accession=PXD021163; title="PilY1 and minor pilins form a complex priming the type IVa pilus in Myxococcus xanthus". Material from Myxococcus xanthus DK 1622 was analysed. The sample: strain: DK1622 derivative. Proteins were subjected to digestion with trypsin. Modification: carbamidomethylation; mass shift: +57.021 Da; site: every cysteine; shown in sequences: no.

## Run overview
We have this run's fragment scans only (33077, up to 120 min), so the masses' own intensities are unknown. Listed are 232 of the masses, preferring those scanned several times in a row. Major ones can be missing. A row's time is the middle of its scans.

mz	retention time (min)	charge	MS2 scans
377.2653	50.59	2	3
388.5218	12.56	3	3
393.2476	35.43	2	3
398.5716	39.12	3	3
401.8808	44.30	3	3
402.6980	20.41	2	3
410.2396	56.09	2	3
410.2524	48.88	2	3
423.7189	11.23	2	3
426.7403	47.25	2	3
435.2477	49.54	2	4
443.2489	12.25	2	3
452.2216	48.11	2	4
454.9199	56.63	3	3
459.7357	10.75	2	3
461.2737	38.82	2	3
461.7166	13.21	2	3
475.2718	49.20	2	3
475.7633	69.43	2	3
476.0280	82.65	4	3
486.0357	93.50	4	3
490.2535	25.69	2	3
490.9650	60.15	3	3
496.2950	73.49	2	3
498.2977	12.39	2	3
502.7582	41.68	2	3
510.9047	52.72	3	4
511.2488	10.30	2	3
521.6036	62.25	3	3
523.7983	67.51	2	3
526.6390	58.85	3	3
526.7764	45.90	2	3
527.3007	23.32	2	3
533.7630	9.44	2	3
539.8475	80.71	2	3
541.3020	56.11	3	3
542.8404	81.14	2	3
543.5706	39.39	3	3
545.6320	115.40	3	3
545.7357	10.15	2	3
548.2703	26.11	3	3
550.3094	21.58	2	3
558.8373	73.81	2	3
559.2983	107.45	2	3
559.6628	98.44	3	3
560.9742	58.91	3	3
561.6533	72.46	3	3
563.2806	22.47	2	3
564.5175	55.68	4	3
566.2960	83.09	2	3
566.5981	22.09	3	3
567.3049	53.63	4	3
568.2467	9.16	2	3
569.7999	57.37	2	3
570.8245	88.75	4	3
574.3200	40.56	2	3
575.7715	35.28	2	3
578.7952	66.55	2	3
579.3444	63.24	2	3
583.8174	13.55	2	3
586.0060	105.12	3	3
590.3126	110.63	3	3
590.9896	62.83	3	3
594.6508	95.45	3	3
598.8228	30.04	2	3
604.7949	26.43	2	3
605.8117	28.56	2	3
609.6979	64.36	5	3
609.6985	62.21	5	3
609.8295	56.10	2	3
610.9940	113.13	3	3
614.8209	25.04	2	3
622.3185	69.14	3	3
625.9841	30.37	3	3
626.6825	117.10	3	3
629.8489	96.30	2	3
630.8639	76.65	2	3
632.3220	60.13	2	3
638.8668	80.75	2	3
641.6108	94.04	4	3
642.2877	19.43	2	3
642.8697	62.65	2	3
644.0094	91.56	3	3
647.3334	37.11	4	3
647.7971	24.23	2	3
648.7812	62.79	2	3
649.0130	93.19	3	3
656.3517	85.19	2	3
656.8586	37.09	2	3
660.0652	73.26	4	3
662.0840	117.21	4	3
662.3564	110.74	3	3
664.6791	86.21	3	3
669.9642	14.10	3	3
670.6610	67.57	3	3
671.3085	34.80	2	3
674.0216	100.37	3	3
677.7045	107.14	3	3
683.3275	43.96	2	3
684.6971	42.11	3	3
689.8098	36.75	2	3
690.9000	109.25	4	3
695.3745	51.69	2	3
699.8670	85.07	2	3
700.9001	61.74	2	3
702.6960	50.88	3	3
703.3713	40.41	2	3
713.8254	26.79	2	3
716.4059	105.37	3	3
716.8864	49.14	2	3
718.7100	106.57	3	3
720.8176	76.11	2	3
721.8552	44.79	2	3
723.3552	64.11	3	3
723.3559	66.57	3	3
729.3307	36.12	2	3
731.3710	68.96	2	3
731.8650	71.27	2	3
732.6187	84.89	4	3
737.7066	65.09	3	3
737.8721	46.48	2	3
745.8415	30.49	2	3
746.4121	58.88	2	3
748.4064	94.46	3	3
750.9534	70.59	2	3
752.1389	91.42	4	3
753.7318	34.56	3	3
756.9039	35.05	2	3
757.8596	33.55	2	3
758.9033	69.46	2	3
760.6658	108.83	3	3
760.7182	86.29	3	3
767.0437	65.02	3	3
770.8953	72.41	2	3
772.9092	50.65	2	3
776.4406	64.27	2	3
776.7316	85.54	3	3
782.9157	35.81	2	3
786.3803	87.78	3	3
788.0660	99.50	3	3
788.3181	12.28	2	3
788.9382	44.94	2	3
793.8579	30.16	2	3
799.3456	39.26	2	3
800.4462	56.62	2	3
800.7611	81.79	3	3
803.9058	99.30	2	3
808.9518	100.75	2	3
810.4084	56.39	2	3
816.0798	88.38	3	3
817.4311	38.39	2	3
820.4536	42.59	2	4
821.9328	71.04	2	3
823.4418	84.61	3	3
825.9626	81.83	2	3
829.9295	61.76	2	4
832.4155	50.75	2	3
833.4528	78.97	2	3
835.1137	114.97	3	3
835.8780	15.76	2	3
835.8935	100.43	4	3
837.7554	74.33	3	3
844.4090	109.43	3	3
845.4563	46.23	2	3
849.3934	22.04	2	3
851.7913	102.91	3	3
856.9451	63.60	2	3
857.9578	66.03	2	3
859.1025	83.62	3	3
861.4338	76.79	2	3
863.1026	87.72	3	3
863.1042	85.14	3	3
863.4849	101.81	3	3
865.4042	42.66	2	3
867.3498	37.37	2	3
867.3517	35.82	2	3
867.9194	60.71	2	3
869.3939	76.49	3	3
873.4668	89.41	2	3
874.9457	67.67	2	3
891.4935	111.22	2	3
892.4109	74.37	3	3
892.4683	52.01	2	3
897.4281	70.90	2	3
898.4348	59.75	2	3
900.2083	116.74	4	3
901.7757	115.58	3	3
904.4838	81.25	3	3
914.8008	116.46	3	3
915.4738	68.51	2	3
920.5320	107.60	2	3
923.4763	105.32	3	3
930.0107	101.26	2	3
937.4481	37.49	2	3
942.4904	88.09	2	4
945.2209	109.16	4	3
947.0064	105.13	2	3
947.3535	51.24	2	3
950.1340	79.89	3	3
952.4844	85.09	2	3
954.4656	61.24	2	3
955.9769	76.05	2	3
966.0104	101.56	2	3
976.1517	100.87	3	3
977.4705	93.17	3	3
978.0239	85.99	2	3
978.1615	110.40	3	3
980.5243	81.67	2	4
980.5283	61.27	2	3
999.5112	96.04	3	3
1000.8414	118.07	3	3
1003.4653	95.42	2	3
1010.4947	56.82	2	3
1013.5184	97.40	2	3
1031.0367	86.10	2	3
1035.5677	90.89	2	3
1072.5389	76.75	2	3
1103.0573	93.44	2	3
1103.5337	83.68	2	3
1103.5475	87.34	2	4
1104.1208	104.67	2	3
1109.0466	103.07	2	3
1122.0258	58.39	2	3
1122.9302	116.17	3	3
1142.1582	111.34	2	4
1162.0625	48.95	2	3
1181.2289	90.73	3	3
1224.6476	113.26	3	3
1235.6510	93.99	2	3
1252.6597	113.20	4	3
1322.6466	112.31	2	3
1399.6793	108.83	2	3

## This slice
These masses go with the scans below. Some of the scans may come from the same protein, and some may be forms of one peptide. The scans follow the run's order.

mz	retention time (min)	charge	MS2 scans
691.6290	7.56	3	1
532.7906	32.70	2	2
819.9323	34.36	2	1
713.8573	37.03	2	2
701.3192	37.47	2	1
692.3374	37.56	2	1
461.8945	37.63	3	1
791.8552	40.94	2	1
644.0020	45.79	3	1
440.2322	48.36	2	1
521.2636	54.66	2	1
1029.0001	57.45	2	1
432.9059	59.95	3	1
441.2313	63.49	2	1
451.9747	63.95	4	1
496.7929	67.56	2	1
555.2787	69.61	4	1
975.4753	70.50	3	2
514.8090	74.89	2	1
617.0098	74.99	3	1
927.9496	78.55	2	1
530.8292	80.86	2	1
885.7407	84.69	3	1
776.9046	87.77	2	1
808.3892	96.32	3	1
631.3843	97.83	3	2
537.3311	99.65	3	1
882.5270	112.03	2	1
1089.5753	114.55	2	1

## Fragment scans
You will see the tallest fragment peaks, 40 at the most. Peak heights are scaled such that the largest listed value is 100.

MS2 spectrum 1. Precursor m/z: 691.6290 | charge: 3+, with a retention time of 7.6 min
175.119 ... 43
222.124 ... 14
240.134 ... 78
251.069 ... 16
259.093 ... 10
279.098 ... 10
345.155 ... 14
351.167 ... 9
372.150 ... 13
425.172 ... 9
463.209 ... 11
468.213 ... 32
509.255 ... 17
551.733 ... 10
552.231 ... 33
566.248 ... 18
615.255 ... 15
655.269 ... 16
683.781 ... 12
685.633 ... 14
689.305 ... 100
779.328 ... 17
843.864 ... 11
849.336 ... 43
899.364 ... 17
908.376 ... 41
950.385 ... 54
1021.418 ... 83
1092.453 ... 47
Identified fragments: 689.305 is y5 | 1021.418 is y8 | 240.134 is b2-H2O | 950.385 is y7 | 1092.453 is y9 | 175.119 is y1 | 849.336 is y6 | 908.376 is y15²⁺ | 899.364 is y15-H2O²⁺ | 779.328 is y13²⁺ | 615.255 is y10²⁺ | 345.155 is y5²⁺ | 685.633 is prec-H2O³⁺ | 683.781 is b12-H2O²⁺ | 463.209 is y3 | 259.093 is internal EE | 425.172 is y6²⁺
Candidates:
* EKEEAEQHAATCPECQR - 0.99
From: Zinc-finger domain-containing protein (MXAN_1660, Q1DBR1)

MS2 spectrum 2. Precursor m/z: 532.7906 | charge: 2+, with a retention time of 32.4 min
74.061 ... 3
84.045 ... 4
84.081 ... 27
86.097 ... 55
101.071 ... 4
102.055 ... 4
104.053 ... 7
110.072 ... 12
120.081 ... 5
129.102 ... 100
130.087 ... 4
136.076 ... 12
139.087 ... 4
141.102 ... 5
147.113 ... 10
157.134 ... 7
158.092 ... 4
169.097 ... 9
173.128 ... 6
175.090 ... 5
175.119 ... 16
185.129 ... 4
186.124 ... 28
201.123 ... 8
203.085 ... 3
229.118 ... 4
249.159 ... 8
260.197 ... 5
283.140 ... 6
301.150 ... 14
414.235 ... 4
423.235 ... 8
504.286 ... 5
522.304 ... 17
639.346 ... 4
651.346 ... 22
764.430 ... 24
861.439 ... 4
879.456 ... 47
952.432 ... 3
Identified fragments: 86.097 is imm(L/I) | 879.456 is y7 | 186.124 is b2 | 84.081 is imm(K-NH3) | 764.430 is y6 | 651.346 is y5 | 522.304 is y4 | 175.119 is y1 | 301.150 is b3 | 169.097 is b2-NH3 | 201.123 is internal VT | 423.235 is y3 | 173.128 is internal VT-CO | 283.140 is b3-H2O | 120.081 is imm(F) | 158.092 is y1-NH3 | 229.118 is internal DL | 414.235 is b4 | 861.439 is y7-H2O | 102.055 is imm(E) | 84.045 is imm(E-H2O) | 74.061 is imm(T)
Candidates:
* GKDLEVTFR - 0.99
From: SnoaL-like domain-containing protein (MXAN_7348, Q1CVW7)

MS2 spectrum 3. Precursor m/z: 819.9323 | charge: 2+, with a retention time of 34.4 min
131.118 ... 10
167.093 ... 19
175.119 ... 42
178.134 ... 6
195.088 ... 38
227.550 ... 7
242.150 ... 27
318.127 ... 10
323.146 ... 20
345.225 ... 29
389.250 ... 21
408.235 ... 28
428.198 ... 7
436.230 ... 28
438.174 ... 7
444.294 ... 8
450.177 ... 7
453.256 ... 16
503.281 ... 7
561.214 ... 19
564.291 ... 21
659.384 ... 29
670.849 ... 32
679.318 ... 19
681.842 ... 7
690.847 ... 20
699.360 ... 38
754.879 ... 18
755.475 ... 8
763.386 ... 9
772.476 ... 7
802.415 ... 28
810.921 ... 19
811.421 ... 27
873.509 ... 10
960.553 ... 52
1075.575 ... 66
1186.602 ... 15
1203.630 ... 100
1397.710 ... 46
Identified fragments: 1203.630 is y11 | 1075.575 is y10 | 960.553 is y9 | 1397.710 is y13 | 175.119 is y1 | 195.088 is internal GH | 699.360 is y13²⁺ | 670.849 is y12²⁺ | 659.384 is y6 | 345.225 is y3 | 408.235 is a4 | 436.230 is b4 | 811.421 is prec-NH3²⁺ | 242.150 is b2 | 564.291 is b5 | 323.146 is internal QGH | 690.847 is y13-NH3²⁺ | 810.921 is prec-H2O²⁺ | 679.318 is b6 | 167.093 is internal GH-CO | 754.879 is y14-NH3²⁺ | 1186.602 is y11-NH3 | 873.509 is y8 | 763.386 is y14²⁺ | 444.294 is y4 | 438.174 is internal GHQD | 772.476 is y7
Candidates:
* LQGHQDSTLSQVGLR - 0.99
From: Alpha-ribazole-5'-phosphate phosphatase (cobC, Q1D982)

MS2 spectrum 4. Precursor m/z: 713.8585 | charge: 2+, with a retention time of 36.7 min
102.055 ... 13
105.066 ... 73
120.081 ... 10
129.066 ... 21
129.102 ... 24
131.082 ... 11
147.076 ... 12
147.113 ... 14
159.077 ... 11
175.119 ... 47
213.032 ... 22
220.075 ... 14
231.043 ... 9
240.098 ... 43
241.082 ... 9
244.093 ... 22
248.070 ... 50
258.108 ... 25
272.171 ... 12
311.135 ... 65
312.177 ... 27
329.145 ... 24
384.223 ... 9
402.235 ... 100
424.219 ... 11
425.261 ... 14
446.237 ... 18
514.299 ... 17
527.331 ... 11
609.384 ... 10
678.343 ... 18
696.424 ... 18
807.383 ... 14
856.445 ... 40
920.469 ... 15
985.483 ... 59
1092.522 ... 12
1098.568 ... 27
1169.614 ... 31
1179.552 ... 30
Identified fragments: 311.135 is b3-H2O | 985.483 is y8 | 175.119 is y1 | 240.098 is b2-H2O | 856.445 is y7 | 1169.614 is y10 | 1098.568 is y9 | 312.177 is y2 | 258.108 is b2 | 329.145 is b3 | 425.261 is y3 | 102.055 is a1 | 131.082 is internal SA-CO | 159.077 is internal SA | 424.219 is b4-H2O | 609.384 is y5 | 241.082 is b2-NH3
Candidates:
* EQALECSALIHR - 0.99
From: Uncharacterized protein (MXAN_2036, Q1DAQ8)
Likely also present: SCSGDLEFEPGTK [z=2] - 147.113 is y1 | 248.070 is b2 | 402.235 is y4 | 678.343 is y6 | 807.383 is y7 | 920.469 is y8 | 1092.522 is y10 | 1179.552 is y11

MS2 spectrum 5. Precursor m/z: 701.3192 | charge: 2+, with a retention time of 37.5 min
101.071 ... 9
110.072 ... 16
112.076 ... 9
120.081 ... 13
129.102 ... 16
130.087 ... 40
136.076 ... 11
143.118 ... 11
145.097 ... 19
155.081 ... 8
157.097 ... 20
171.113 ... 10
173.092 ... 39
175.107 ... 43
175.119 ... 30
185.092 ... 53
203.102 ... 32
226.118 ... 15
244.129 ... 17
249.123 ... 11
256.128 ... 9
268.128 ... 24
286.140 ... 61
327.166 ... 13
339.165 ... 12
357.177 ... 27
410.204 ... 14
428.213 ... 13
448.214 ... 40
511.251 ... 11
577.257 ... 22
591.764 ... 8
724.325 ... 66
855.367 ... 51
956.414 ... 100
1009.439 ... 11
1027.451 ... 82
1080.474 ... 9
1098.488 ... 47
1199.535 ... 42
Identified fragments: 956.414 is y8 | 1027.451 is y9 | 724.325 is y6 | 286.140 is b3-H2O | 185.092 is b2-H2O | 855.367 is y7 | 175.107 is a2 | 1199.535 is y11 | 448.214 is y4 | 173.092 is internal TA | 203.102 is b2 | 175.119 is y1 | 357.177 is b4-H2O | 577.257 is y5 | 145.097 is internal TA-CO | 244.129 is internal TAA | 226.118 is internal TAA-H2O | 428.213 is b5-H2O | 120.081 is imm(F) | 1009.439 is y9-H2O | 1080.474 is b11-H2O | 155.081 is internal TA-H2O | 591.764 is y11-NH3²⁺
Candidates:
* TTTAATMFEGSER - 0.99
From: Peptidase, M20E (Gly-X carboxypeptidase) subfamily (MXAN_2289, Q1DA13)

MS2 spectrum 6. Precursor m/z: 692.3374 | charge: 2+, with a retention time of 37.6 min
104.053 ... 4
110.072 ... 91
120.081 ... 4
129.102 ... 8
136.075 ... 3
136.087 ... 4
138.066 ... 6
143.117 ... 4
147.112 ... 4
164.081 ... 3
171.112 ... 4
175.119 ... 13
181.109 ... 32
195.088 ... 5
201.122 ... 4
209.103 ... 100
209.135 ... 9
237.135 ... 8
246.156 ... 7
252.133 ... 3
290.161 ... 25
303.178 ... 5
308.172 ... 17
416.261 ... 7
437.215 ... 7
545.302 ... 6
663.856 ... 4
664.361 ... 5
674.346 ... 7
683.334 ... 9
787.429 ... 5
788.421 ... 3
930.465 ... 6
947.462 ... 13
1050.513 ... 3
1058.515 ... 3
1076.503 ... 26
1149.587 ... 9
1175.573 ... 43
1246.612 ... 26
Identified fragments: 209.103 is b2 | 110.072 is imm(H) | 1175.573 is y10 | 181.109 is a2 | 1076.503 is y9 | 1246.612 is y11 | 290.161 is b3-H2O | 308.172 is b3 | 947.462 is y8 | 175.119 is y1 | 683.334 is prec-H2O²⁺ | 246.156 is y2 | 674.346 is y6 | 416.261 is y4 | 437.215 is b4 | 545.302 is y5 | 303.178 is y3 | 787.429 is y7 | 171.112 is internal AV | 143.117 is internal AV-CO
Candidates:
* HAVECLEELGAR - 0.99
From: Alpha-ribazole-5'-phosphate phosphatase (cobC, Q1D982)

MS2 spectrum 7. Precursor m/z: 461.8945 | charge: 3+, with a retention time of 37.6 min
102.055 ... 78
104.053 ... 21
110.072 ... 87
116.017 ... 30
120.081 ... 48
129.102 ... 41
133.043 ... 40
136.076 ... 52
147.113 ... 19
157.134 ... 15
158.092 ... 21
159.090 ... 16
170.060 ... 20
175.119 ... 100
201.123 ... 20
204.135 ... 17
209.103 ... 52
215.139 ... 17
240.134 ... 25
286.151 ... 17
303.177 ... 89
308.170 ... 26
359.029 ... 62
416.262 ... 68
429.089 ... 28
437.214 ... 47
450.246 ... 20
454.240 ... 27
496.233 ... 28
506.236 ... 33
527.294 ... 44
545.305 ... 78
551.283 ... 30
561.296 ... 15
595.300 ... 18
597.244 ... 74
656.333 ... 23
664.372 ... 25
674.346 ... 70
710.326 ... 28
The same neutral mass as scan 6, at another charge and at about the same time. Shared peaks include scan 6's b2, b3, b4, y1, y3, y4, y5 and y6.
Identified fragments: 175.119 is y1 | 303.177 is y3 | 110.072 is imm(H) | 545.305 is y5 | 102.055 is imm(E) | 597.244 is b5 | 674.346 is y6 | 416.262 is y4 | 209.103 is b2 | 437.214 is b4 | 527.294 is y5-H2O | 133.043 is imm(C(cam)) | 710.326 is b6 | 308.170 is b3 | 656.333 is y6-H2O | 158.092 is y1-NH3 | 286.151 is y3-NH3
Candidates:
* HAVECLEELGAR - 0.99
From: Alpha-ribazole-5'-phosphate phosphatase (cobC, Q1D982)

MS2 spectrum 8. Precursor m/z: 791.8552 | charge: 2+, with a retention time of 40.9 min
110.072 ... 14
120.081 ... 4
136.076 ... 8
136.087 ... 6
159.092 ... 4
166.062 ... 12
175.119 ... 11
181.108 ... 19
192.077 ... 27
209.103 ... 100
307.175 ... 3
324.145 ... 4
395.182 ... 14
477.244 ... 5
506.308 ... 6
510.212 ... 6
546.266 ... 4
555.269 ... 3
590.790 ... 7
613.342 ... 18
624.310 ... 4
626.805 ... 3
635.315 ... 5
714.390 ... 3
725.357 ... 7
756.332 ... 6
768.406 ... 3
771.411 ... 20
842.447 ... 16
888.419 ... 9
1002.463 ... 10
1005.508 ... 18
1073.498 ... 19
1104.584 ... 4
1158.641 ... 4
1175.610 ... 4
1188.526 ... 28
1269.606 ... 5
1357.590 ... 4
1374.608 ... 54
Identified fragments: 209.103 is b2 | 1374.608 is y12 | 1188.526 is y11 | 181.108 is a2 | 1073.498 is y10 | 395.182 is b3 | 110.072 is imm(H) | 175.119 is y1 | 1002.463 is y9 | 888.419 is y8 | 136.076 is imm(Y) | 725.357 is y7 | 510.212 is b4 | 756.332 is y13²⁺ | 477.244 is y5 | 120.081 is imm(F) | 324.145 is internal HW | 1357.590 is y12-NH3 | 624.310 is y6 | 159.092 is imm(W)
Candidates:
* AHWDANYTFSGTGR - 0.99
From: SnoaL-like domain-containing protein (MXAN_7348, Q1CVW7)
Likely also present: NERPTGIGNSTAAVYAGTPGAGGVR [z=3] - 613.342 is y7 | 714.390 is y8 | 771.411 is y9 | 842.447 is y10 | 1005.508 is y11 | 1104.584 is y12 | 1175.610 is y13

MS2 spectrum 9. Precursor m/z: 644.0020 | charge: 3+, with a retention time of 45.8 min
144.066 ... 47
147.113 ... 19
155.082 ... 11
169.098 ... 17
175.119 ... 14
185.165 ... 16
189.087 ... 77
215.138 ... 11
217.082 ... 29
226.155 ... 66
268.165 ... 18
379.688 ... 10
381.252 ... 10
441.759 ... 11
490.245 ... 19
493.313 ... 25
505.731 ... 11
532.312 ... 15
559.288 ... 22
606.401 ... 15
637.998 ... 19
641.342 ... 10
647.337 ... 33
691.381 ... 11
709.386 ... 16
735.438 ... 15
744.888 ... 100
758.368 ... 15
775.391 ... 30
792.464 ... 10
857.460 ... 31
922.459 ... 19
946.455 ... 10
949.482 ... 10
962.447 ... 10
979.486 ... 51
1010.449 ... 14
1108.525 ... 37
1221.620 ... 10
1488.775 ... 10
Identified fragments: 744.888 is y13²⁺ | 189.087 is a2 | 226.155 is internal PK | 979.486 is y8 | 1108.525 is y9 | 647.337 is y5 | 857.460 is y15²⁺ | 775.391 is y6 | 217.082 is b2 | 493.313 is internal PKPGI | 922.459 is y7 | 637.998 is prec-H2O³⁺ | 490.245 is y8²⁺ | 147.113 is y1 | 268.165 is internal PGI | 709.386 is b7 | 606.401 is internal PKPGIL | 532.312 is y4 | 758.368 is y6-NH3 | 155.082 is internal PG | 691.381 is b7-H2O | 379.688 is y6-NH3²⁺ | 962.447 is y8-NH3 | 381.252 is internal PGIL | 1488.775 is y13 | 1221.620 is y10
Candidates:
* DTPKPGILEGFQDEQKK - 0.99
From: Uncharacterized protein (MXAN_2036, Q1DAQ8)

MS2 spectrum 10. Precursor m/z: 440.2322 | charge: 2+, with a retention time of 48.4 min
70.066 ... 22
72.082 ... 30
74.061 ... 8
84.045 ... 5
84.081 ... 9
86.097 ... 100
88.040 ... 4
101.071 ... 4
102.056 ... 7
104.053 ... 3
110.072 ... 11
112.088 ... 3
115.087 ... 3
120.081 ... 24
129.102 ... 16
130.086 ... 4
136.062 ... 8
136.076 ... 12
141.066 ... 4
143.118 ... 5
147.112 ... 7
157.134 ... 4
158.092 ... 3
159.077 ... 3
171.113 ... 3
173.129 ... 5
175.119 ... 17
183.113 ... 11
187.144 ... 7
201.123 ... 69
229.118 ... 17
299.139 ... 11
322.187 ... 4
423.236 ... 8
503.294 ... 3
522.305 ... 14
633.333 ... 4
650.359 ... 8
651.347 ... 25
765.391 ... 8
Against scan 2, the neutral mass is about 185.12 Da lighter. The peaks in common include that scan's y1, y3, y4 and y5. Moved by the same mass: that scan's b4 to 229.118 (b2 here).
Identified fragments: 86.097 is imm(L/I) | 201.123 is a2 | 72.082 is imm(V) | 651.347 is y5 | 120.081 is imm(F) | 229.118 is b2 | 175.119 is y1 | 522.305 is y4 | 423.236 is y3 | 74.061 is imm(T) | 102.056 is imm(E) | 84.045 is imm(E-H2O) | 633.333 is y5-H2O | 88.040 is a1 | 322.187 is y2 | 158.092 is y1-NH3 | 112.088 is imm(R-NH3)
Candidates:
* DLEVTFR - 0.99
From: SnoaL-like domain-containing protein (MXAN_7348, Q1CVW7)

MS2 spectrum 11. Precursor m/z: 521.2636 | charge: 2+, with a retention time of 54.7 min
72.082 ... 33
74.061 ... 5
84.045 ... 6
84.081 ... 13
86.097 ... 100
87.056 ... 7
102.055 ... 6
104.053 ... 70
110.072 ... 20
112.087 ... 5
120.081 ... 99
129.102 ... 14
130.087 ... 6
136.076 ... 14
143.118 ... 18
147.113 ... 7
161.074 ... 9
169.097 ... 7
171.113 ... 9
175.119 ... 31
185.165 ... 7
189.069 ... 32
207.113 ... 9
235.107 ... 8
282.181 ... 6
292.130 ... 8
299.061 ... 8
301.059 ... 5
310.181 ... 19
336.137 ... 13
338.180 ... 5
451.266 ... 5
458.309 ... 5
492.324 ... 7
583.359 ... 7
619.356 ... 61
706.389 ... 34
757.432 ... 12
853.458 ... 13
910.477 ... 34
Identified fragments: 86.097 is imm(L/I) | 120.081 is imm(F) | 104.053 is imm(M) | 619.356 is y5 | 910.477 is y8 | 706.389 is y6 | 189.069 is b2 | 175.119 is y1 | 310.181 is y5²⁺ | 136.076 is imm(Y) | 853.458 is y7 | 336.137 is b3 | 207.113 is internal FS-CO | 161.074 is a2 | 292.130 is internal GFS | 235.107 is internal FS | 169.097 is internal PA | 282.181 is internal PAL | 451.266 is y3 | 112.087 is imm(R-NH3) | 338.180 is y2
Candidates:
* MGFSPALYR - 0.99
From: Acetyltransferase, GNAT family (MXAN_4594, Q1D3L1)

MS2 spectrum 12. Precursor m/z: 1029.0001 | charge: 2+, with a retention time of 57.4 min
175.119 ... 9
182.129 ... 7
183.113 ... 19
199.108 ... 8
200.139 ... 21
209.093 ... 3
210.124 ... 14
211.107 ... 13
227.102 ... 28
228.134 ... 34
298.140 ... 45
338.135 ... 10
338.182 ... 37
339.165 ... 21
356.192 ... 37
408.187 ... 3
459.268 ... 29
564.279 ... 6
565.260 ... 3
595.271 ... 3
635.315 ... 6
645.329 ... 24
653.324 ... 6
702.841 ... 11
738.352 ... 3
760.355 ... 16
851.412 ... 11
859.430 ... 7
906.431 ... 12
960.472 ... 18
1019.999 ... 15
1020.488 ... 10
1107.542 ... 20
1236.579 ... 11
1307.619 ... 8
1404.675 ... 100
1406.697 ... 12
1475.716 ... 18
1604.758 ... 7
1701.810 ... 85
Identified fragments: 1404.675 is y14 | 1701.810 is y17 | 298.140 is internal PEA | 338.182 is b3-H2O | 356.192 is b3 | 228.134 is b2 | 459.268 is y5 | 227.102 is internal PE | 645.329 is y7 | 200.139 is a2 | 339.165 is b3-NH3 | 1107.542 is y11 | 960.472 is y10 | 1475.716 is y15 | 760.355 is y8 | 1019.999 is prec-H2O²⁺ | 210.124 is b2-H2O | 211.107 is b2-NH3 | 906.431 is y18-H2O²⁺ | 851.412 is y17²⁺ | 1236.579 is y12 | 702.841 is y14²⁺ | 1020.488 is prec-NH3²⁺ | 175.119 is y1 | 199.108 is internal PE-CO | 1307.619 is y13 | 859.430 is y9 | 1604.758 is y16 | 653.324 is b6 | 564.279 is b5-H2O | 635.315 is b6-H2O | 595.271 is internal PEAPAE | 209.093 is internal PE-H2O | 738.352 is y15²⁺ | 565.260 is b5-NH3
Candidates:
* QVQPEAPAEFTVDADAAAAR - 0.99
From: Peptidase, M20E (Gly-X carboxypeptidase) subfamily (MXAN_2289, Q1DA13)

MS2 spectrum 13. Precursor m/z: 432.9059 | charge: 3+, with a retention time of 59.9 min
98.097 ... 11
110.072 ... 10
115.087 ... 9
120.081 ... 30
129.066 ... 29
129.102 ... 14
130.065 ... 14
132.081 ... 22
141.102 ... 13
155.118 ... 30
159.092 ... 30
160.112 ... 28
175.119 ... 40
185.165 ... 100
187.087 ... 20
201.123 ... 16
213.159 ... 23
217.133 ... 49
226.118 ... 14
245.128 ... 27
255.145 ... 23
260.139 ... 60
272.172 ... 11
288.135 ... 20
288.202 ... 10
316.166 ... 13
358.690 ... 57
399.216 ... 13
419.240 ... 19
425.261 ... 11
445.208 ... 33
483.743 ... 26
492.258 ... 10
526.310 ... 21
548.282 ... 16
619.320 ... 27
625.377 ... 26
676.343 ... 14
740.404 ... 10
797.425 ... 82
Identified fragments: 185.165 is a2 | 797.425 is y7 | 260.139 is internal TW-CO | 175.119 is y1 | 159.092 is imm(W) | 483.743 is y8-NH3²⁺ | 625.377 is y5 | 255.145 is y4-NH3²⁺ | 213.159 is b2 | 526.310 is y4 | 288.135 is internal TW | 201.123 is internal VT | 399.216 is y7²⁺ | 425.261 is y3 | 740.404 is y6 | 288.202 is y2 | 492.258 is y8²⁺ | 110.072 is imm(H)
Candidates:
* LVTWGDVTHLR - 0.99
From: Alpha-ribazole-5'-phosphate phosphatase (cobC, Q1D982)

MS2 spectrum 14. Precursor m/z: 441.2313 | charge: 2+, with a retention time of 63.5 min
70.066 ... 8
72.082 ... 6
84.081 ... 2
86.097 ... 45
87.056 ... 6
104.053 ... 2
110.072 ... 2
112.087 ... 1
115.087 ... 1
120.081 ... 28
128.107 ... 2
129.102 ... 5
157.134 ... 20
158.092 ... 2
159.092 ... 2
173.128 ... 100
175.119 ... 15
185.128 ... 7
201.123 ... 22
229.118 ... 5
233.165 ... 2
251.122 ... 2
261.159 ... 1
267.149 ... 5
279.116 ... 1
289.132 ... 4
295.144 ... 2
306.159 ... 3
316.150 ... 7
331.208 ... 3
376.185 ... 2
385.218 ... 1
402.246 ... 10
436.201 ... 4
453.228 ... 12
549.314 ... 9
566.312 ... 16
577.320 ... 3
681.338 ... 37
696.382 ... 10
Identified fragments: 173.128 is a2 | 86.097 is imm(L/I) | 681.338 is y5 | 120.081 is imm(F) | 201.123 is b2 | 566.312 is y4 | 175.119 is y1 | 453.228 is y3 | 316.150 is b3 | 229.118 is internal LD | 289.132 is y2-NH3 | 436.201 is y3-NH3 | 306.159 is y2 | 158.092 is y1-NH3 | 376.185 is internal DIF | 251.122 is internal FM-CO | 104.053 is imm(M) | 233.165 is internal IF-CO | 261.159 is internal IF | 279.116 is internal FM | 112.087 is imm(R-NH3)
Candidates:
* SLDIFMR - 0.99
From: SnoaL-like domain-containing protein (MXAN_7348, Q1CVW7)

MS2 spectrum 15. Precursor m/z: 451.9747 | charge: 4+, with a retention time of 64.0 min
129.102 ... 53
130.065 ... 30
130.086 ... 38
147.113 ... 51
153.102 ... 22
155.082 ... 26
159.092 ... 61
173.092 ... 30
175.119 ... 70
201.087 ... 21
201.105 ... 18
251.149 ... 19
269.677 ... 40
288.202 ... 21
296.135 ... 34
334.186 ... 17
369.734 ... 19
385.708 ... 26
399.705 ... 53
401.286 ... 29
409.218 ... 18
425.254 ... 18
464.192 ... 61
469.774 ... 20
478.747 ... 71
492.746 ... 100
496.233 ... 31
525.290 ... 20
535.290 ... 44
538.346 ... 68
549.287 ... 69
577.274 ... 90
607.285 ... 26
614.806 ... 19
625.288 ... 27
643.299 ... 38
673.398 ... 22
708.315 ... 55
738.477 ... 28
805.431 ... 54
Identified fragments: 492.746 is b8²⁺ | 577.274 is y4 | 175.119 is y1 | 549.287 is b9²⁺ | 159.092 is imm(W) | 464.192 is y3 | 708.315 is y5 | 399.705 is b7²⁺ | 614.806 is b10²⁺ | 334.186 is b6²⁺
Candidates:
* RREPGAMWLMLCER - 0.99
From: SnoaL-like domain-containing protein (MXAN_7348, Q1CVW7)
Likely also present: ASHLSELEAESIHILR [z=4] - 288.202 is y2 | 296.135 is b3 | 401.286 is y3 | 409.218 is b4 | 538.346 is y4

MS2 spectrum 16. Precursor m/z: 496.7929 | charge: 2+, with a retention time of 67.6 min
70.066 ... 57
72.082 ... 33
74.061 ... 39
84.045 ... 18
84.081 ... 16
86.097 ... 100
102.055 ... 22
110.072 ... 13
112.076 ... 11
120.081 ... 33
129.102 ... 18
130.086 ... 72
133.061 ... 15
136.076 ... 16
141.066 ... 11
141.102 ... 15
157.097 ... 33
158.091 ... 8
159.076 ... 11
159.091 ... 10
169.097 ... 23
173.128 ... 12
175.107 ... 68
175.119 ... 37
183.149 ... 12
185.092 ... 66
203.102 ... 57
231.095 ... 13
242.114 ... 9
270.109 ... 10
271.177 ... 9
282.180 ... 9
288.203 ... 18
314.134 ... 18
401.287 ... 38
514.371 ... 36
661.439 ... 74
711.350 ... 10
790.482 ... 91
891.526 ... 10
Identified fragments: 86.097 is imm(L/I) | 790.482 is y6 | 661.439 is y5 | 175.107 is a2 | 185.092 is b2-H2O | 203.102 is b2 | 74.061 is a1 | 401.287 is y3 | 175.119 is y1 | 514.371 is y4 | 120.081 is imm(F) | 102.055 is imm(E) | 314.134 is b3-H2O | 84.045 is imm(E-H2O) | 288.203 is y2 | 231.095 is internal TE | 891.526 is y7 | 271.177 is y2-NH3 | 158.091 is y1-NH3
Candidates:
* TTEFILLR - 0.99
From: Alpha-ribazole-5'-phosphate phosphatase (cobC, Q1D982)

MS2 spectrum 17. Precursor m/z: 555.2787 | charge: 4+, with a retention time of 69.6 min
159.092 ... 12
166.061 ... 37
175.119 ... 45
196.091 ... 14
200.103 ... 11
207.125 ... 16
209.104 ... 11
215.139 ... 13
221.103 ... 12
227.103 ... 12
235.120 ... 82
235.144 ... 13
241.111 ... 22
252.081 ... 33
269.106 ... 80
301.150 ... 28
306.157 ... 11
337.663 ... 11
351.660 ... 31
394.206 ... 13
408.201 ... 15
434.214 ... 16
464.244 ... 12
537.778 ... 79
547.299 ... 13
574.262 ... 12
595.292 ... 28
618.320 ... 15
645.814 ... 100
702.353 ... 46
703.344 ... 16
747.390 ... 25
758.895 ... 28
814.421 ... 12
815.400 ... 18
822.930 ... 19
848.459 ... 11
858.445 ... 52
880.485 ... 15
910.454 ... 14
Identified fragments: 645.814 is y10²⁺ | 235.120 is internal HP | 269.106 is b2 | 537.778 is y8²⁺ | 858.445 is y14²⁺ | 702.353 is y11²⁺ | 175.119 is y1 | 351.660 is b6²⁺ | 595.292 is y9²⁺ | 758.895 is y12²⁺ | 747.390 is y6-NH3 | 241.111 is a2 | 822.930 is y13²⁺ | 815.400 is b7 | 207.125 is internal HP-CO | 434.214 is internal PHAQ | 618.320 is y15³⁺ | 408.201 is b7²⁺ | 215.139 is internal IT | 547.299 is internal PHAQL | 814.421 is y13-NH3²⁺ | 574.262 is b5 | 464.244 is y7²⁺ | 209.104 is internal HA | 306.157 is internal PHA | 200.103 is internal AQ
Candidates:
* MHPHAQLITDFYSAFQRR - 0.99
From: SnoaL-like domain-containing protein (MXAN_7348, Q1CVW7)

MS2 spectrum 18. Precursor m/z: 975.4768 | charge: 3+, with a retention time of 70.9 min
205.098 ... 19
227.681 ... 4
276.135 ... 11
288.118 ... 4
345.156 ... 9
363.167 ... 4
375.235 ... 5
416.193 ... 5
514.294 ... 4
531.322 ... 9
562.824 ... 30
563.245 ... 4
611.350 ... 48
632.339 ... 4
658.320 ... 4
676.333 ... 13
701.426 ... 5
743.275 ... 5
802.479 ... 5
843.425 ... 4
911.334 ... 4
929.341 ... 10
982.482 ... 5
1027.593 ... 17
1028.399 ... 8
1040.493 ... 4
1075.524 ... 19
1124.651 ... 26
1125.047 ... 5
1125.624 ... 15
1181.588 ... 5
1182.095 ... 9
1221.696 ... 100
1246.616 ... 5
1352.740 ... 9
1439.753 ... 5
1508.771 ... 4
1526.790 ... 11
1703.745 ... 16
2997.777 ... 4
Identified fragments: 1221.696 is y12 | 611.350 is y12²⁺ | 562.824 is y11²⁺ | 1124.651 is y11 | 205.098 is b2 | 1075.524 is y22²⁺ | 1027.593 is y10 | 1703.745 is b18 | 676.333 is b7 | 276.135 is b3 | 1526.790 is y15 | 345.156 is b4-H2O | 531.322 is y5 | 1182.095 is y24²⁺ 13C | 1352.740 is y13 | 1439.753 is y14 | 1181.588 is y24²⁺ | 982.482 is y20²⁺ | 802.479 is y8 | 1125.047 is y23²⁺ | 701.426 is y7 | 375.235 is y3 | 416.193 is b5-H2O | 288.118 is internal SAE | 563.245 is b6 | 363.167 is b4 | 514.294 is y10²⁺ | 1508.771 is y15-H2O | 658.320 is b7-H2O
Candidates:
* GFASAELVADGEGGHSSMPPPQTAVGVLSR - 0.99
From: Peptidase, M20E (Gly-X carboxypeptidase) subfamily (MXAN_2289, Q1DA13)

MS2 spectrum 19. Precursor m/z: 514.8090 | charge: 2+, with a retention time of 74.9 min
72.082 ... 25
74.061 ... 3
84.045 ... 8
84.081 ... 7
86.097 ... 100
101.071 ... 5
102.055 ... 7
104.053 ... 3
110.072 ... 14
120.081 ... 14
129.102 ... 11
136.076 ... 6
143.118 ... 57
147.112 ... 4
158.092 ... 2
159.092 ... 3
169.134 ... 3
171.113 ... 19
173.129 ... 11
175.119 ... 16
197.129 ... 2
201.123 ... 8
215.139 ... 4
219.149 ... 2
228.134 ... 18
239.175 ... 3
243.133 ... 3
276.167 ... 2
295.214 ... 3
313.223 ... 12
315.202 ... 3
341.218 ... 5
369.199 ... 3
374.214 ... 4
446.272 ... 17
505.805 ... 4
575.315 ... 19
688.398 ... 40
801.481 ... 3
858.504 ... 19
Identified fragments: 86.097 is imm(L/I) | 143.118 is a2 | 688.398 is y6 | 858.504 is y8 | 575.315 is y5 | 171.113 is b2 | 228.134 is b3 | 446.272 is y4 | 175.119 is y1 | 313.223 is a4 | 84.045 is imm(E-H2O) | 102.055 is imm(E) | 341.218 is b4 | 505.805 is prec-H2O²⁺ | 215.139 is internal LT | 243.133 is internal LE | 74.061 is imm(T) | 801.481 is y7 | 197.129 is internal LT-H2O | 276.167 is y2 | 158.092 is y1-NH3
Candidates:
* GLGILEGLTR - 0.99
From: Alpha-ribazole-5'-phosphate phosphatase (cobC, Q1D982)

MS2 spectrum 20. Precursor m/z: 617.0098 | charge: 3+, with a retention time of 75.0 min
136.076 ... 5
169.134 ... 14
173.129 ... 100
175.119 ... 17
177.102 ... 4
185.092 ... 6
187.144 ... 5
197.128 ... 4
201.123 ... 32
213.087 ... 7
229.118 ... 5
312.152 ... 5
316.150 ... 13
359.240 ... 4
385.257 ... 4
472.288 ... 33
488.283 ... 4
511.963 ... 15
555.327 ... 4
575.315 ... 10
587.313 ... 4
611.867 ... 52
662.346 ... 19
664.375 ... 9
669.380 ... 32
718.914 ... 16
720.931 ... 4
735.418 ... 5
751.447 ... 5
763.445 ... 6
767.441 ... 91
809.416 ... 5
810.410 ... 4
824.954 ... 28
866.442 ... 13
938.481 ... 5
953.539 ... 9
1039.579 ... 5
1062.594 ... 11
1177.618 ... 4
Identified fragments: 173.129 is a2 | 767.441 is y14²⁺ | 611.867 is y11²⁺ | 472.288 is y4 | 669.380 is y12²⁺ | 201.123 is b2 | 824.954 is y15²⁺ | 175.119 is y1 | 718.914 is y13²⁺ | 511.963 is y14³⁺ | 169.134 is internal PV-CO | 316.150 is b3 | 575.315 is b11²⁺ | 953.539 is y9 | 213.087 is internal DP | 185.092 is internal SP | 229.118 is internal LD | 587.313 is y5 | 197.128 is internal PV | 385.257 is y3 | 555.327 is y10²⁺
Candidates:
* SLDPVDLRPGVLDSPLR - 0.99
From: Acetyltransferase, GNAT family (MXAN_4594, Q1D3L1)
Likely also present: IGAVHSVVFAGFSSEALR [z=3] - 359.240 is y3 | 488.283 is y4 | 662.346 is y6 | 664.375 is b7 | 763.445 is b8 | 809.416 is y7 | 866.442 is y8

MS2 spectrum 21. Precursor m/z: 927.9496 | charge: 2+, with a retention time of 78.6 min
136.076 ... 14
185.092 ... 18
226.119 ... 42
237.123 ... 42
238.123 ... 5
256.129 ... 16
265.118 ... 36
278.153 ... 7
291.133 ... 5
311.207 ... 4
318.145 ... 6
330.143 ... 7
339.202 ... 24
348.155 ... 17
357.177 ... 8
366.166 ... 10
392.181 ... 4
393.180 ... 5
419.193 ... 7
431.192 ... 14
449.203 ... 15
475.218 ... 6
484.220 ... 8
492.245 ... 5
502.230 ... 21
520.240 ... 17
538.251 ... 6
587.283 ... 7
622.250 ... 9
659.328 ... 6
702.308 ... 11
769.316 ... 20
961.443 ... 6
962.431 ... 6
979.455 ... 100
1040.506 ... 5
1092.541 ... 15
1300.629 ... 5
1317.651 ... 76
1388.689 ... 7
Identified fragments: 979.455 is y8 | 1317.651 is y11 | 226.119 is internal PQ | 237.123 is a2 | 265.118 is b2 | 339.202 is internal PQI | 769.316 is y6 | 348.155 is b3-H2O | 520.240 is b5-H2O | 449.203 is b4-H2O | 1092.541 is y9 | 136.076 is imm(Y) | 702.308 is internal PIFNDD | 366.166 is b3 | 622.250 is y5 | 278.153 is y2 | 587.283 is internal PIFND | 1388.689 is y12 | 962.431 is y8-NH3 | 538.251 is b5 | 659.328 is y11²⁺ | 961.443 is y8-H2O | 1300.629 is y11-NH3 | 393.180 is y3
Candidates:
* TYTTAPQIPIFNDDMK - 0.99
From: Uncharacterized protein (MXAN_2036, Q1DAQ8)

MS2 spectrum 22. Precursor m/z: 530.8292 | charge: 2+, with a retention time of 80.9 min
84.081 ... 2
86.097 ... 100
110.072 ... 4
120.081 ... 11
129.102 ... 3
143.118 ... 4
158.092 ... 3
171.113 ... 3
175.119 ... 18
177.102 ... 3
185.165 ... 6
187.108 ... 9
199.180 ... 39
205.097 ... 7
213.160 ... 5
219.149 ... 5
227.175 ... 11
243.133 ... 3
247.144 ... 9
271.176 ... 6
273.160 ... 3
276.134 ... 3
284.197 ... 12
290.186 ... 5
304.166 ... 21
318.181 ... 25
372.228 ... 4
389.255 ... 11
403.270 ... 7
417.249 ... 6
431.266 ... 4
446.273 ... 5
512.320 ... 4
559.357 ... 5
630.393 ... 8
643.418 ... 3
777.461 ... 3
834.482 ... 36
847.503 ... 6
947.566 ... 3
Identified fragments: 86.097 is imm(L/I) | 199.180 is a2 | 834.482 is y8 | 318.181 is internal IGF | 175.119 is y1 | 284.197 is b3 | 389.255 is y3 | 120.081 is imm(F) | 227.175 is b2 | 630.393 is y6 | 403.270 is a4 | 205.097 is internal GF | 271.176 is y2-NH3 | 559.357 is y5 | 446.273 is y4 | 372.228 is y3-NH3 | 431.266 is b4 | 143.118 is internal IG-CO | 276.134 is internal GFA | 171.113 is internal IG | 158.092 is y1-NH3 | 947.566 is y9 | 777.461 is y7 | 177.102 is internal GF-CO
Candidates:
* LIGFALGTLR - 0.99
From: Acetyltransferase, GNAT family (MXAN_4594, Q1D3L1)

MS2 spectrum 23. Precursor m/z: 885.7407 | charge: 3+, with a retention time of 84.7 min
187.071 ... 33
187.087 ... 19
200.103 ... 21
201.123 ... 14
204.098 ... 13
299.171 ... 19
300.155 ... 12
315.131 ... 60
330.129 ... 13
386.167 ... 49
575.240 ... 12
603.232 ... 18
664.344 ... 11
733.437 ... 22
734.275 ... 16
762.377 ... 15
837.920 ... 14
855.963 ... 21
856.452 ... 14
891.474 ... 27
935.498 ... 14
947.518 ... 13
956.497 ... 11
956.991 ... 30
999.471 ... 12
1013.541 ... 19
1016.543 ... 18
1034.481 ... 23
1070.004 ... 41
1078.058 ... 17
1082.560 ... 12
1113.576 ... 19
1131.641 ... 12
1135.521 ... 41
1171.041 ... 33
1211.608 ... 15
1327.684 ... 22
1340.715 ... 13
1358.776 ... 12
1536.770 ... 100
Identified fragments: 1536.770 is y14 | 315.131 is b3 | 386.167 is b4 | 1070.004 is y19²⁺ | 1135.521 is y20²⁺ | 187.071 is b2 | 1171.041 is y21²⁺ | 1034.481 is y18²⁺ | 733.437 is y7 | 200.103 is internal AQ | 1211.608 is y11 | 935.498 is y9 | 1082.560 is y10
Candidates:
* DAQAMAACYHPEVEFSDAAFVGLR - 0.90
From: SnoaL-like domain-containing protein (MXAN_7348, Q1CVW7)

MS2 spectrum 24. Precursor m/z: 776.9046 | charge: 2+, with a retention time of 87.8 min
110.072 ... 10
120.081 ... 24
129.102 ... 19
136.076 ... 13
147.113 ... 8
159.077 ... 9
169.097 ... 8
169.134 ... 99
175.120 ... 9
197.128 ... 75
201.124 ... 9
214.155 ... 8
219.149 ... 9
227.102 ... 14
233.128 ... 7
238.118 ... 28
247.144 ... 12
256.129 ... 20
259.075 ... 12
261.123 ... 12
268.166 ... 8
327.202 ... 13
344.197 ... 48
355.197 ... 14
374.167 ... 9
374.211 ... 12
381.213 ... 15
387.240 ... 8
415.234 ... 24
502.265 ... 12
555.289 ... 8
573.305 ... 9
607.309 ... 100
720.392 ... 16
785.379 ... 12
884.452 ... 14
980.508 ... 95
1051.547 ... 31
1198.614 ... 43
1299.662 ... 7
Identified fragments: 607.309 is y5 | 169.134 is internal PV-CO | 980.508 is y8 | 197.128 is internal PV | 344.197 is internal PVF | 1198.614 is y10 | 1051.547 is y9 | 238.118 is b3-H2O | 415.234 is internal PVFA | 120.081 is imm(F) | 256.129 is b3 | 129.102 is y1-H2O | 720.392 is y6 | 381.213 is y3 | 355.197 is b4 | 227.102 is internal PE | 327.202 is a4 | 136.076 is imm(Y) | 502.265 is b5 | 261.123 is internal PY | 247.144 is internal VF | 219.149 is internal VF-CO | 159.077 is b2 | 573.305 is b6 | 169.097 is internal AP | 555.289 is b6-H2O | 147.113 is y1 | 233.128 is internal PY-CO
Candidates:
* ASPVFAPYLPEFSK - 0.99
From: Acetyltransferase, GNAT family (MXAN_4594, Q1D3L1)

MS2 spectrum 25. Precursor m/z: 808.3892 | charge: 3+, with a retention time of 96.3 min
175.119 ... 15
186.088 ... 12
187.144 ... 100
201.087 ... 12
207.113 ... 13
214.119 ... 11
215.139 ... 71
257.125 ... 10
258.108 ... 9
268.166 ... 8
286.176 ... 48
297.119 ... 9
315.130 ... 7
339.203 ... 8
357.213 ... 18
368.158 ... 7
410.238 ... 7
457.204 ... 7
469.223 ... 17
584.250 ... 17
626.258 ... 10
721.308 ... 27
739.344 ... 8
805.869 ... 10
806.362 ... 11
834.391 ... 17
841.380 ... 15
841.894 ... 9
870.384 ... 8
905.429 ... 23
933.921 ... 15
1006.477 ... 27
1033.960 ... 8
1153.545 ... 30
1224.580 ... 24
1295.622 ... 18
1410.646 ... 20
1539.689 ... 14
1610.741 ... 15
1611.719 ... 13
Identified fragments: 187.144 is a2 | 215.139 is b2 | 286.176 is b3 | 1153.545 is y9 | 1006.477 is y8 | 721.308 is y5 | 1224.580 is y10 | 905.429 is y7 | 1410.646 is y12 | 1295.622 is y11 | 357.213 is b4 | 469.223 is y3 | 834.391 is y6 | 584.250 is y4 | 841.380 is y15²⁺ | 175.119 is y1 | 933.921 is y17²⁺ | 1539.689 is y13 | 201.087 is internal AE | 186.088 is internal GQ | 214.119 is internal AAA | 805.869 is y14²⁺ | 257.125 is internal GQA | 258.108 is internal AEG | 297.119 is internal EGQ-H2O | 339.203 is b4-H2O | 1033.960 is y19²⁺ | 268.166 is b3-H2O | 410.238 is b5-H2O | 315.130 is internal EGQ
Candidates:
* TLAAAEGQAAEDAAFTALHDYMR - 0.90
From: Peptidase, M20E (Gly-X carboxypeptidase) subfamily (MXAN_2289, Q1DA13)

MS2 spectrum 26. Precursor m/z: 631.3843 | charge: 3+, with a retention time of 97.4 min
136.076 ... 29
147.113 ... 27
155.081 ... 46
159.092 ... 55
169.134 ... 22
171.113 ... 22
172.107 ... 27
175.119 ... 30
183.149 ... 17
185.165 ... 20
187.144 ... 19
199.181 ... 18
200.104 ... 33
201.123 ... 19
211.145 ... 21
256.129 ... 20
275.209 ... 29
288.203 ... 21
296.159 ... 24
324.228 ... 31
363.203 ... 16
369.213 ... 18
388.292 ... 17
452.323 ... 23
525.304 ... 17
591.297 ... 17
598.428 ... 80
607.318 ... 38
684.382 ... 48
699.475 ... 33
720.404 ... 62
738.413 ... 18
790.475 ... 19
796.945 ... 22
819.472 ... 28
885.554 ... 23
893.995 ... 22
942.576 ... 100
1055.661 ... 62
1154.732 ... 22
Identified fragments: 942.576 is y8 | 598.428 is y5 | 720.404 is b8-H2O | 1055.661 is y9 | 159.092 is imm(W) | 155.081 is internal GP | 607.318 is b7-H2O | 200.104 is b2 | 699.475 is y6 | 324.228 is internal PLL | 275.209 is y2 | 819.472 is b9-H2O | 147.113 is y1 | 172.107 is a2 | 296.159 is b3-NH3 | 885.554 is y7 | 452.323 is internal PLLK | 1154.732 is y10 | 171.113 is internal LG | 211.145 is internal PL | 256.129 is internal GPT | 790.475 is y15²⁺ | 369.213 is internal LGPT | 738.413 is b8 | 183.149 is internal PL-CO | 388.292 is y3
Candidates:
* QALGPTGLVLGWTPLLKK - 0.99
From: SnoaL-like domain-containing protein (MXAN_7348, Q1CVW7)

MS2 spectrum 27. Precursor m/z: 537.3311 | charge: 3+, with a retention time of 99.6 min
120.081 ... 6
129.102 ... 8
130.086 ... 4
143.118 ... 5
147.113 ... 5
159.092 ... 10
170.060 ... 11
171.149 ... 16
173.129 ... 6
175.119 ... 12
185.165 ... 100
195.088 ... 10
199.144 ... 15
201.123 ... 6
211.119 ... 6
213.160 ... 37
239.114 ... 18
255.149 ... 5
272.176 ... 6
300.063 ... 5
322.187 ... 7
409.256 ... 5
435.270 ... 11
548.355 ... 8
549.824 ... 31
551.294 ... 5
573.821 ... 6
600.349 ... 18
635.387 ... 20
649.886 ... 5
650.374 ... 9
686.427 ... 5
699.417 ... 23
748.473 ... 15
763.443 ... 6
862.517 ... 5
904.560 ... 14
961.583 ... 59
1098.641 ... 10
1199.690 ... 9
Identified fragments: 185.165 is a2 | 961.583 is y9 | 213.160 is b2 | 549.824 is y10²⁺ | 699.417 is y13²⁺ | 635.387 is y5 | 239.114 is internal TH | 600.349 is y11²⁺ | 171.149 is internal VV-CO | 748.473 is y6 | 199.144 is internal VV | 904.560 is y8 | 175.119 is y1 | 435.270 is y3 | 1098.641 is y10 | 195.088 is internal HG | 1199.690 is y11 | 548.355 is y4 | 322.187 is y2 | 120.081 is imm(F) | 211.119 is internal TH-CO | 173.129 is internal VT-CO | 763.443 is b8 | 201.123 is internal VT | 862.517 is b9 | 649.886 is y12²⁺
Candidates:
* LVVVTHGGVLSLLFR - 0.99
From: Alpha-ribazole-5'-phosphate phosphatase (cobC, Q1D982)

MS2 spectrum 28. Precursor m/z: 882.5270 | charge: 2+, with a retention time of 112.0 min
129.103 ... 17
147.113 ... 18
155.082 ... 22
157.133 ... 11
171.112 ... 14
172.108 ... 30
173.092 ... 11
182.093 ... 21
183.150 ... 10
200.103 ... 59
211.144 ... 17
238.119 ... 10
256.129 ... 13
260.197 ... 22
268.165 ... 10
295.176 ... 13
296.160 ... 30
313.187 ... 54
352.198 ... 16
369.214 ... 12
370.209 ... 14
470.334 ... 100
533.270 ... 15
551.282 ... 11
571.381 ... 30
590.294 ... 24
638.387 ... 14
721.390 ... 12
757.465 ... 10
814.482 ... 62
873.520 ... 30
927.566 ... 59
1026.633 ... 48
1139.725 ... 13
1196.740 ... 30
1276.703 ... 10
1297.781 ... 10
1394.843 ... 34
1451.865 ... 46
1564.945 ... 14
Relative to scan 26, the neutral mass is about 128.09 Da lighter. Recurring here: that scan's b2 and y1. Shifted by that mass: scan 26's y3 to 260.197 (y2 here), y5 to 470.334 (y4 here), y6 to 571.381 (y5 here), y7 to 757.465 (y6 here), y8 to 814.482 (y7 here).
Identified fragments: 470.334 is y4 | 814.482 is y7 | 927.566 is y8 | 200.103 is b2 | 313.187 is b3 | 1026.633 is y9 | 1451.865 is y14 | 1394.843 is y13 | 571.381 is y5 | 1196.740 is y11 | 172.108 is a2 | 296.160 is b3-NH3 | 873.520 is prec-H2O²⁺ | 155.082 is internal GP | 260.197 is y2 | 182.093 is b2-H2O | 147.113 is y1 | 211.144 is internal PL | 129.103 is y1-H2O | 352.198 is b4-H2O | 171.112 is internal LG | 370.209 is b4 | 1564.945 is y15 | 256.129 is internal GPT | 295.176 is b3-H2O | 1139.725 is y10 | 369.214 is internal LGPT | 721.390 is b8-NH3 | 551.282 is b6-NH3 | 238.119 is internal GPT-H2O | 183.150 is internal PL-CO | 268.165 is internal LGP | 1276.703 is b13-H2O | 757.465 is y6 | 1297.781 is y12
Candidates:
* QALGPTGLVLGWTPLLK - 0.99
From: SnoaL-like domain-containing protein (MXAN_7348, Q1CVW7)

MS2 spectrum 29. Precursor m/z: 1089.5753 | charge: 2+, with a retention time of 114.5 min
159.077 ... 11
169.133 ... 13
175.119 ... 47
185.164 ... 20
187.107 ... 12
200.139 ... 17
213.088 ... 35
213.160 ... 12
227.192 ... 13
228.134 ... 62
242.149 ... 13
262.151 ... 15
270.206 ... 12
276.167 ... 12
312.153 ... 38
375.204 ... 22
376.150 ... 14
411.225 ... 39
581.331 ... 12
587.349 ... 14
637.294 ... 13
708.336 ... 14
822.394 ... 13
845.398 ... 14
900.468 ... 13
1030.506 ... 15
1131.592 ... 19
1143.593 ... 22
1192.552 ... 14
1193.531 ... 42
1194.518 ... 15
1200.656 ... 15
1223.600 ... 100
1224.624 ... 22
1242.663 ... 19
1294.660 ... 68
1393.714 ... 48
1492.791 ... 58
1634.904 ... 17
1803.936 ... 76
Identified fragments: 1223.600 is y11 | 1803.936 is y17 | 1294.660 is y12 | 228.134 is b2 | 1492.791 is y14 | 1393.714 is y13 | 175.119 is y1 | 411.225 is internal PDVV | 312.153 is internal PDV | 213.088 is internal PD | 375.204 is b3 | 200.139 is a2 | 262.151 is y2 | 242.149 is internal LGA | 581.331 is internal PDVVVA
Candidates:
* QVFPDVVVAPYLMLGATDSR - 0.90
From: Peptidase, M20E (Gly-X carboxypeptidase) subfamily (MXAN_2289, Q1DA13)

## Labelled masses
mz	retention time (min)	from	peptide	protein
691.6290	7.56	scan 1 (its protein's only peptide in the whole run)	EKEEAEQHAATCPECQR	Zinc-finger domain-containing protein (Q1DBR1) (rests on one peptide)
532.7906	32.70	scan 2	GKDLEVTFR	SnoaL-like domain-containing protein (Q1CVW7)
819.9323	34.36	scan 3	LQGHQDSTLSQVGLR	cobC
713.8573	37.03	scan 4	EQALECSALIHR	Uncharacterized protein (Q1DAQ8)
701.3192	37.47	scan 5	TTTAATMFEGSER	Peptidase, M20E (Gly-X carboxypeptidase) subfamily (Q1DA13)
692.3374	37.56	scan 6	HAVECLEELGAR	cobC
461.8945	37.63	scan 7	HAVECLEELGAR	cobC
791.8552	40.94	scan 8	AHWDANYTFSGTGR	SnoaL-like domain-containing protein (Q1CVW7)
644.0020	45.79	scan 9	DTPKPGILEGFQDEQKK	Uncharacterized protein (Q1DAQ8)
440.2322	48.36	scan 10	DLEVTFR	SnoaL-like domain-containing protein (Q1CVW7)
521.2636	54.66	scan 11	MGFSPALYR	Acetyltransferase, GNAT family (Q1D3L1)
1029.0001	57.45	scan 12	QVQPEAPAEFTVDADAAAAR	Peptidase, M20E (Gly-X carboxypeptidase) subfamily (Q1DA13)
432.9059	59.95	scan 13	LVTWGDVTHLR	cobC
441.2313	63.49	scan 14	SLDIFMR	SnoaL-like domain-containing protein (Q1CVW7)
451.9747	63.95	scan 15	RREPGAMWLMLCER	SnoaL-like domain-containing protein (Q1CVW7)
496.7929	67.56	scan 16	TTEFILLR	cobC
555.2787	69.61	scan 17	MHPHAQLITDFYSAFQRR	SnoaL-like domain-containing protein (Q1CVW7)
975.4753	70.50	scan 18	GFASAELVADGEGGHSSMPPPQTAVGVLSR	Peptidase, M20E (Gly-X carboxypeptidase) subfamily (Q1DA13)
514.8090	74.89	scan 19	GLGILEGLTR	cobC
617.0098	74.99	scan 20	SLDPVDLRPGVLDSPLR	Acetyltransferase, GNAT family (Q1D3L1)
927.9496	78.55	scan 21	TYTTAPQIPIFNDDMK	Uncharacterized protein (Q1DAQ8)
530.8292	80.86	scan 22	LIGFALGTLR	Acetyltransferase, GNAT family (Q1D3L1)
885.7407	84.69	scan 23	DAQAMAACYHPEVEFSDAAFVGLR	SnoaL-like domain-containing protein (Q1CVW7)
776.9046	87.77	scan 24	ASPVFAPYLPEFSK	Acetyltransferase, GNAT family (Q1D3L1)
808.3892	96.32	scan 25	TLAAAEGQAAEDAAFTALHDYMR	Peptidase, M20E (Gly-X carboxypeptidase) subfamily (Q1DA13)
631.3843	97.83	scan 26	QALGPTGLVLGWTPLLKK	SnoaL-like domain-containing protein (Q1CVW7)
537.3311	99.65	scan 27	LVVVTHGGVLSLLFR	cobC
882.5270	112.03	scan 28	QALGPTGLVLGWTPLLK	SnoaL-like domain-containing protein (Q1CVW7)
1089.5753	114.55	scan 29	QVFPDVVVAPYLMLGATDSR	Peptidase, M20E (Gly-X carboxypeptidase) subfamily (Q1DA13)

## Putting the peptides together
- Scans 2, 8, 10, 14, 15, 17, 23, 26 and 28: 9 peptides of SnoaL-like domain-containing protein (MXAN_7348, Q1CVW7). These scans cover residues 1-65, 76-89, 121-138 and 147-153 of its 160 residues.
- Scans 3, 6, 7, 13, 16, 19 and 27: 6 peptides of Alpha-ribazole-5'-phosphate phosphatase (cobC, Q1D982). These scans cover residues 2-9, 21-35, 85-94, 129-140, 146-160 and 192-202 of its 209 residues.
- Scans 4, 9 and 21: 3 peptides of Uncharacterized protein (MXAN_2036, Q1DAQ8). These scans cover residues 48-59, 62-78 and 101-116 of its 140 residues.
- Scans 5, 12, 18, 25 and 29: 5 peptides of Peptidase, M20E (Gly-X carboxypeptidase) subfamily (MXAN_2289, Q1DA13). These scans cover residues 32-51, 60-82, 243-272, 335-347 and 416-435 of its 488 residues.
- Scans 11, 20, 22 and 24: 4 peptides of Acetyltransferase, GNAT family (MXAN_4594, Q1D3L1). These scans cover residues 78-87, 163-179, 204-217 and 320-328 of its 348 residues.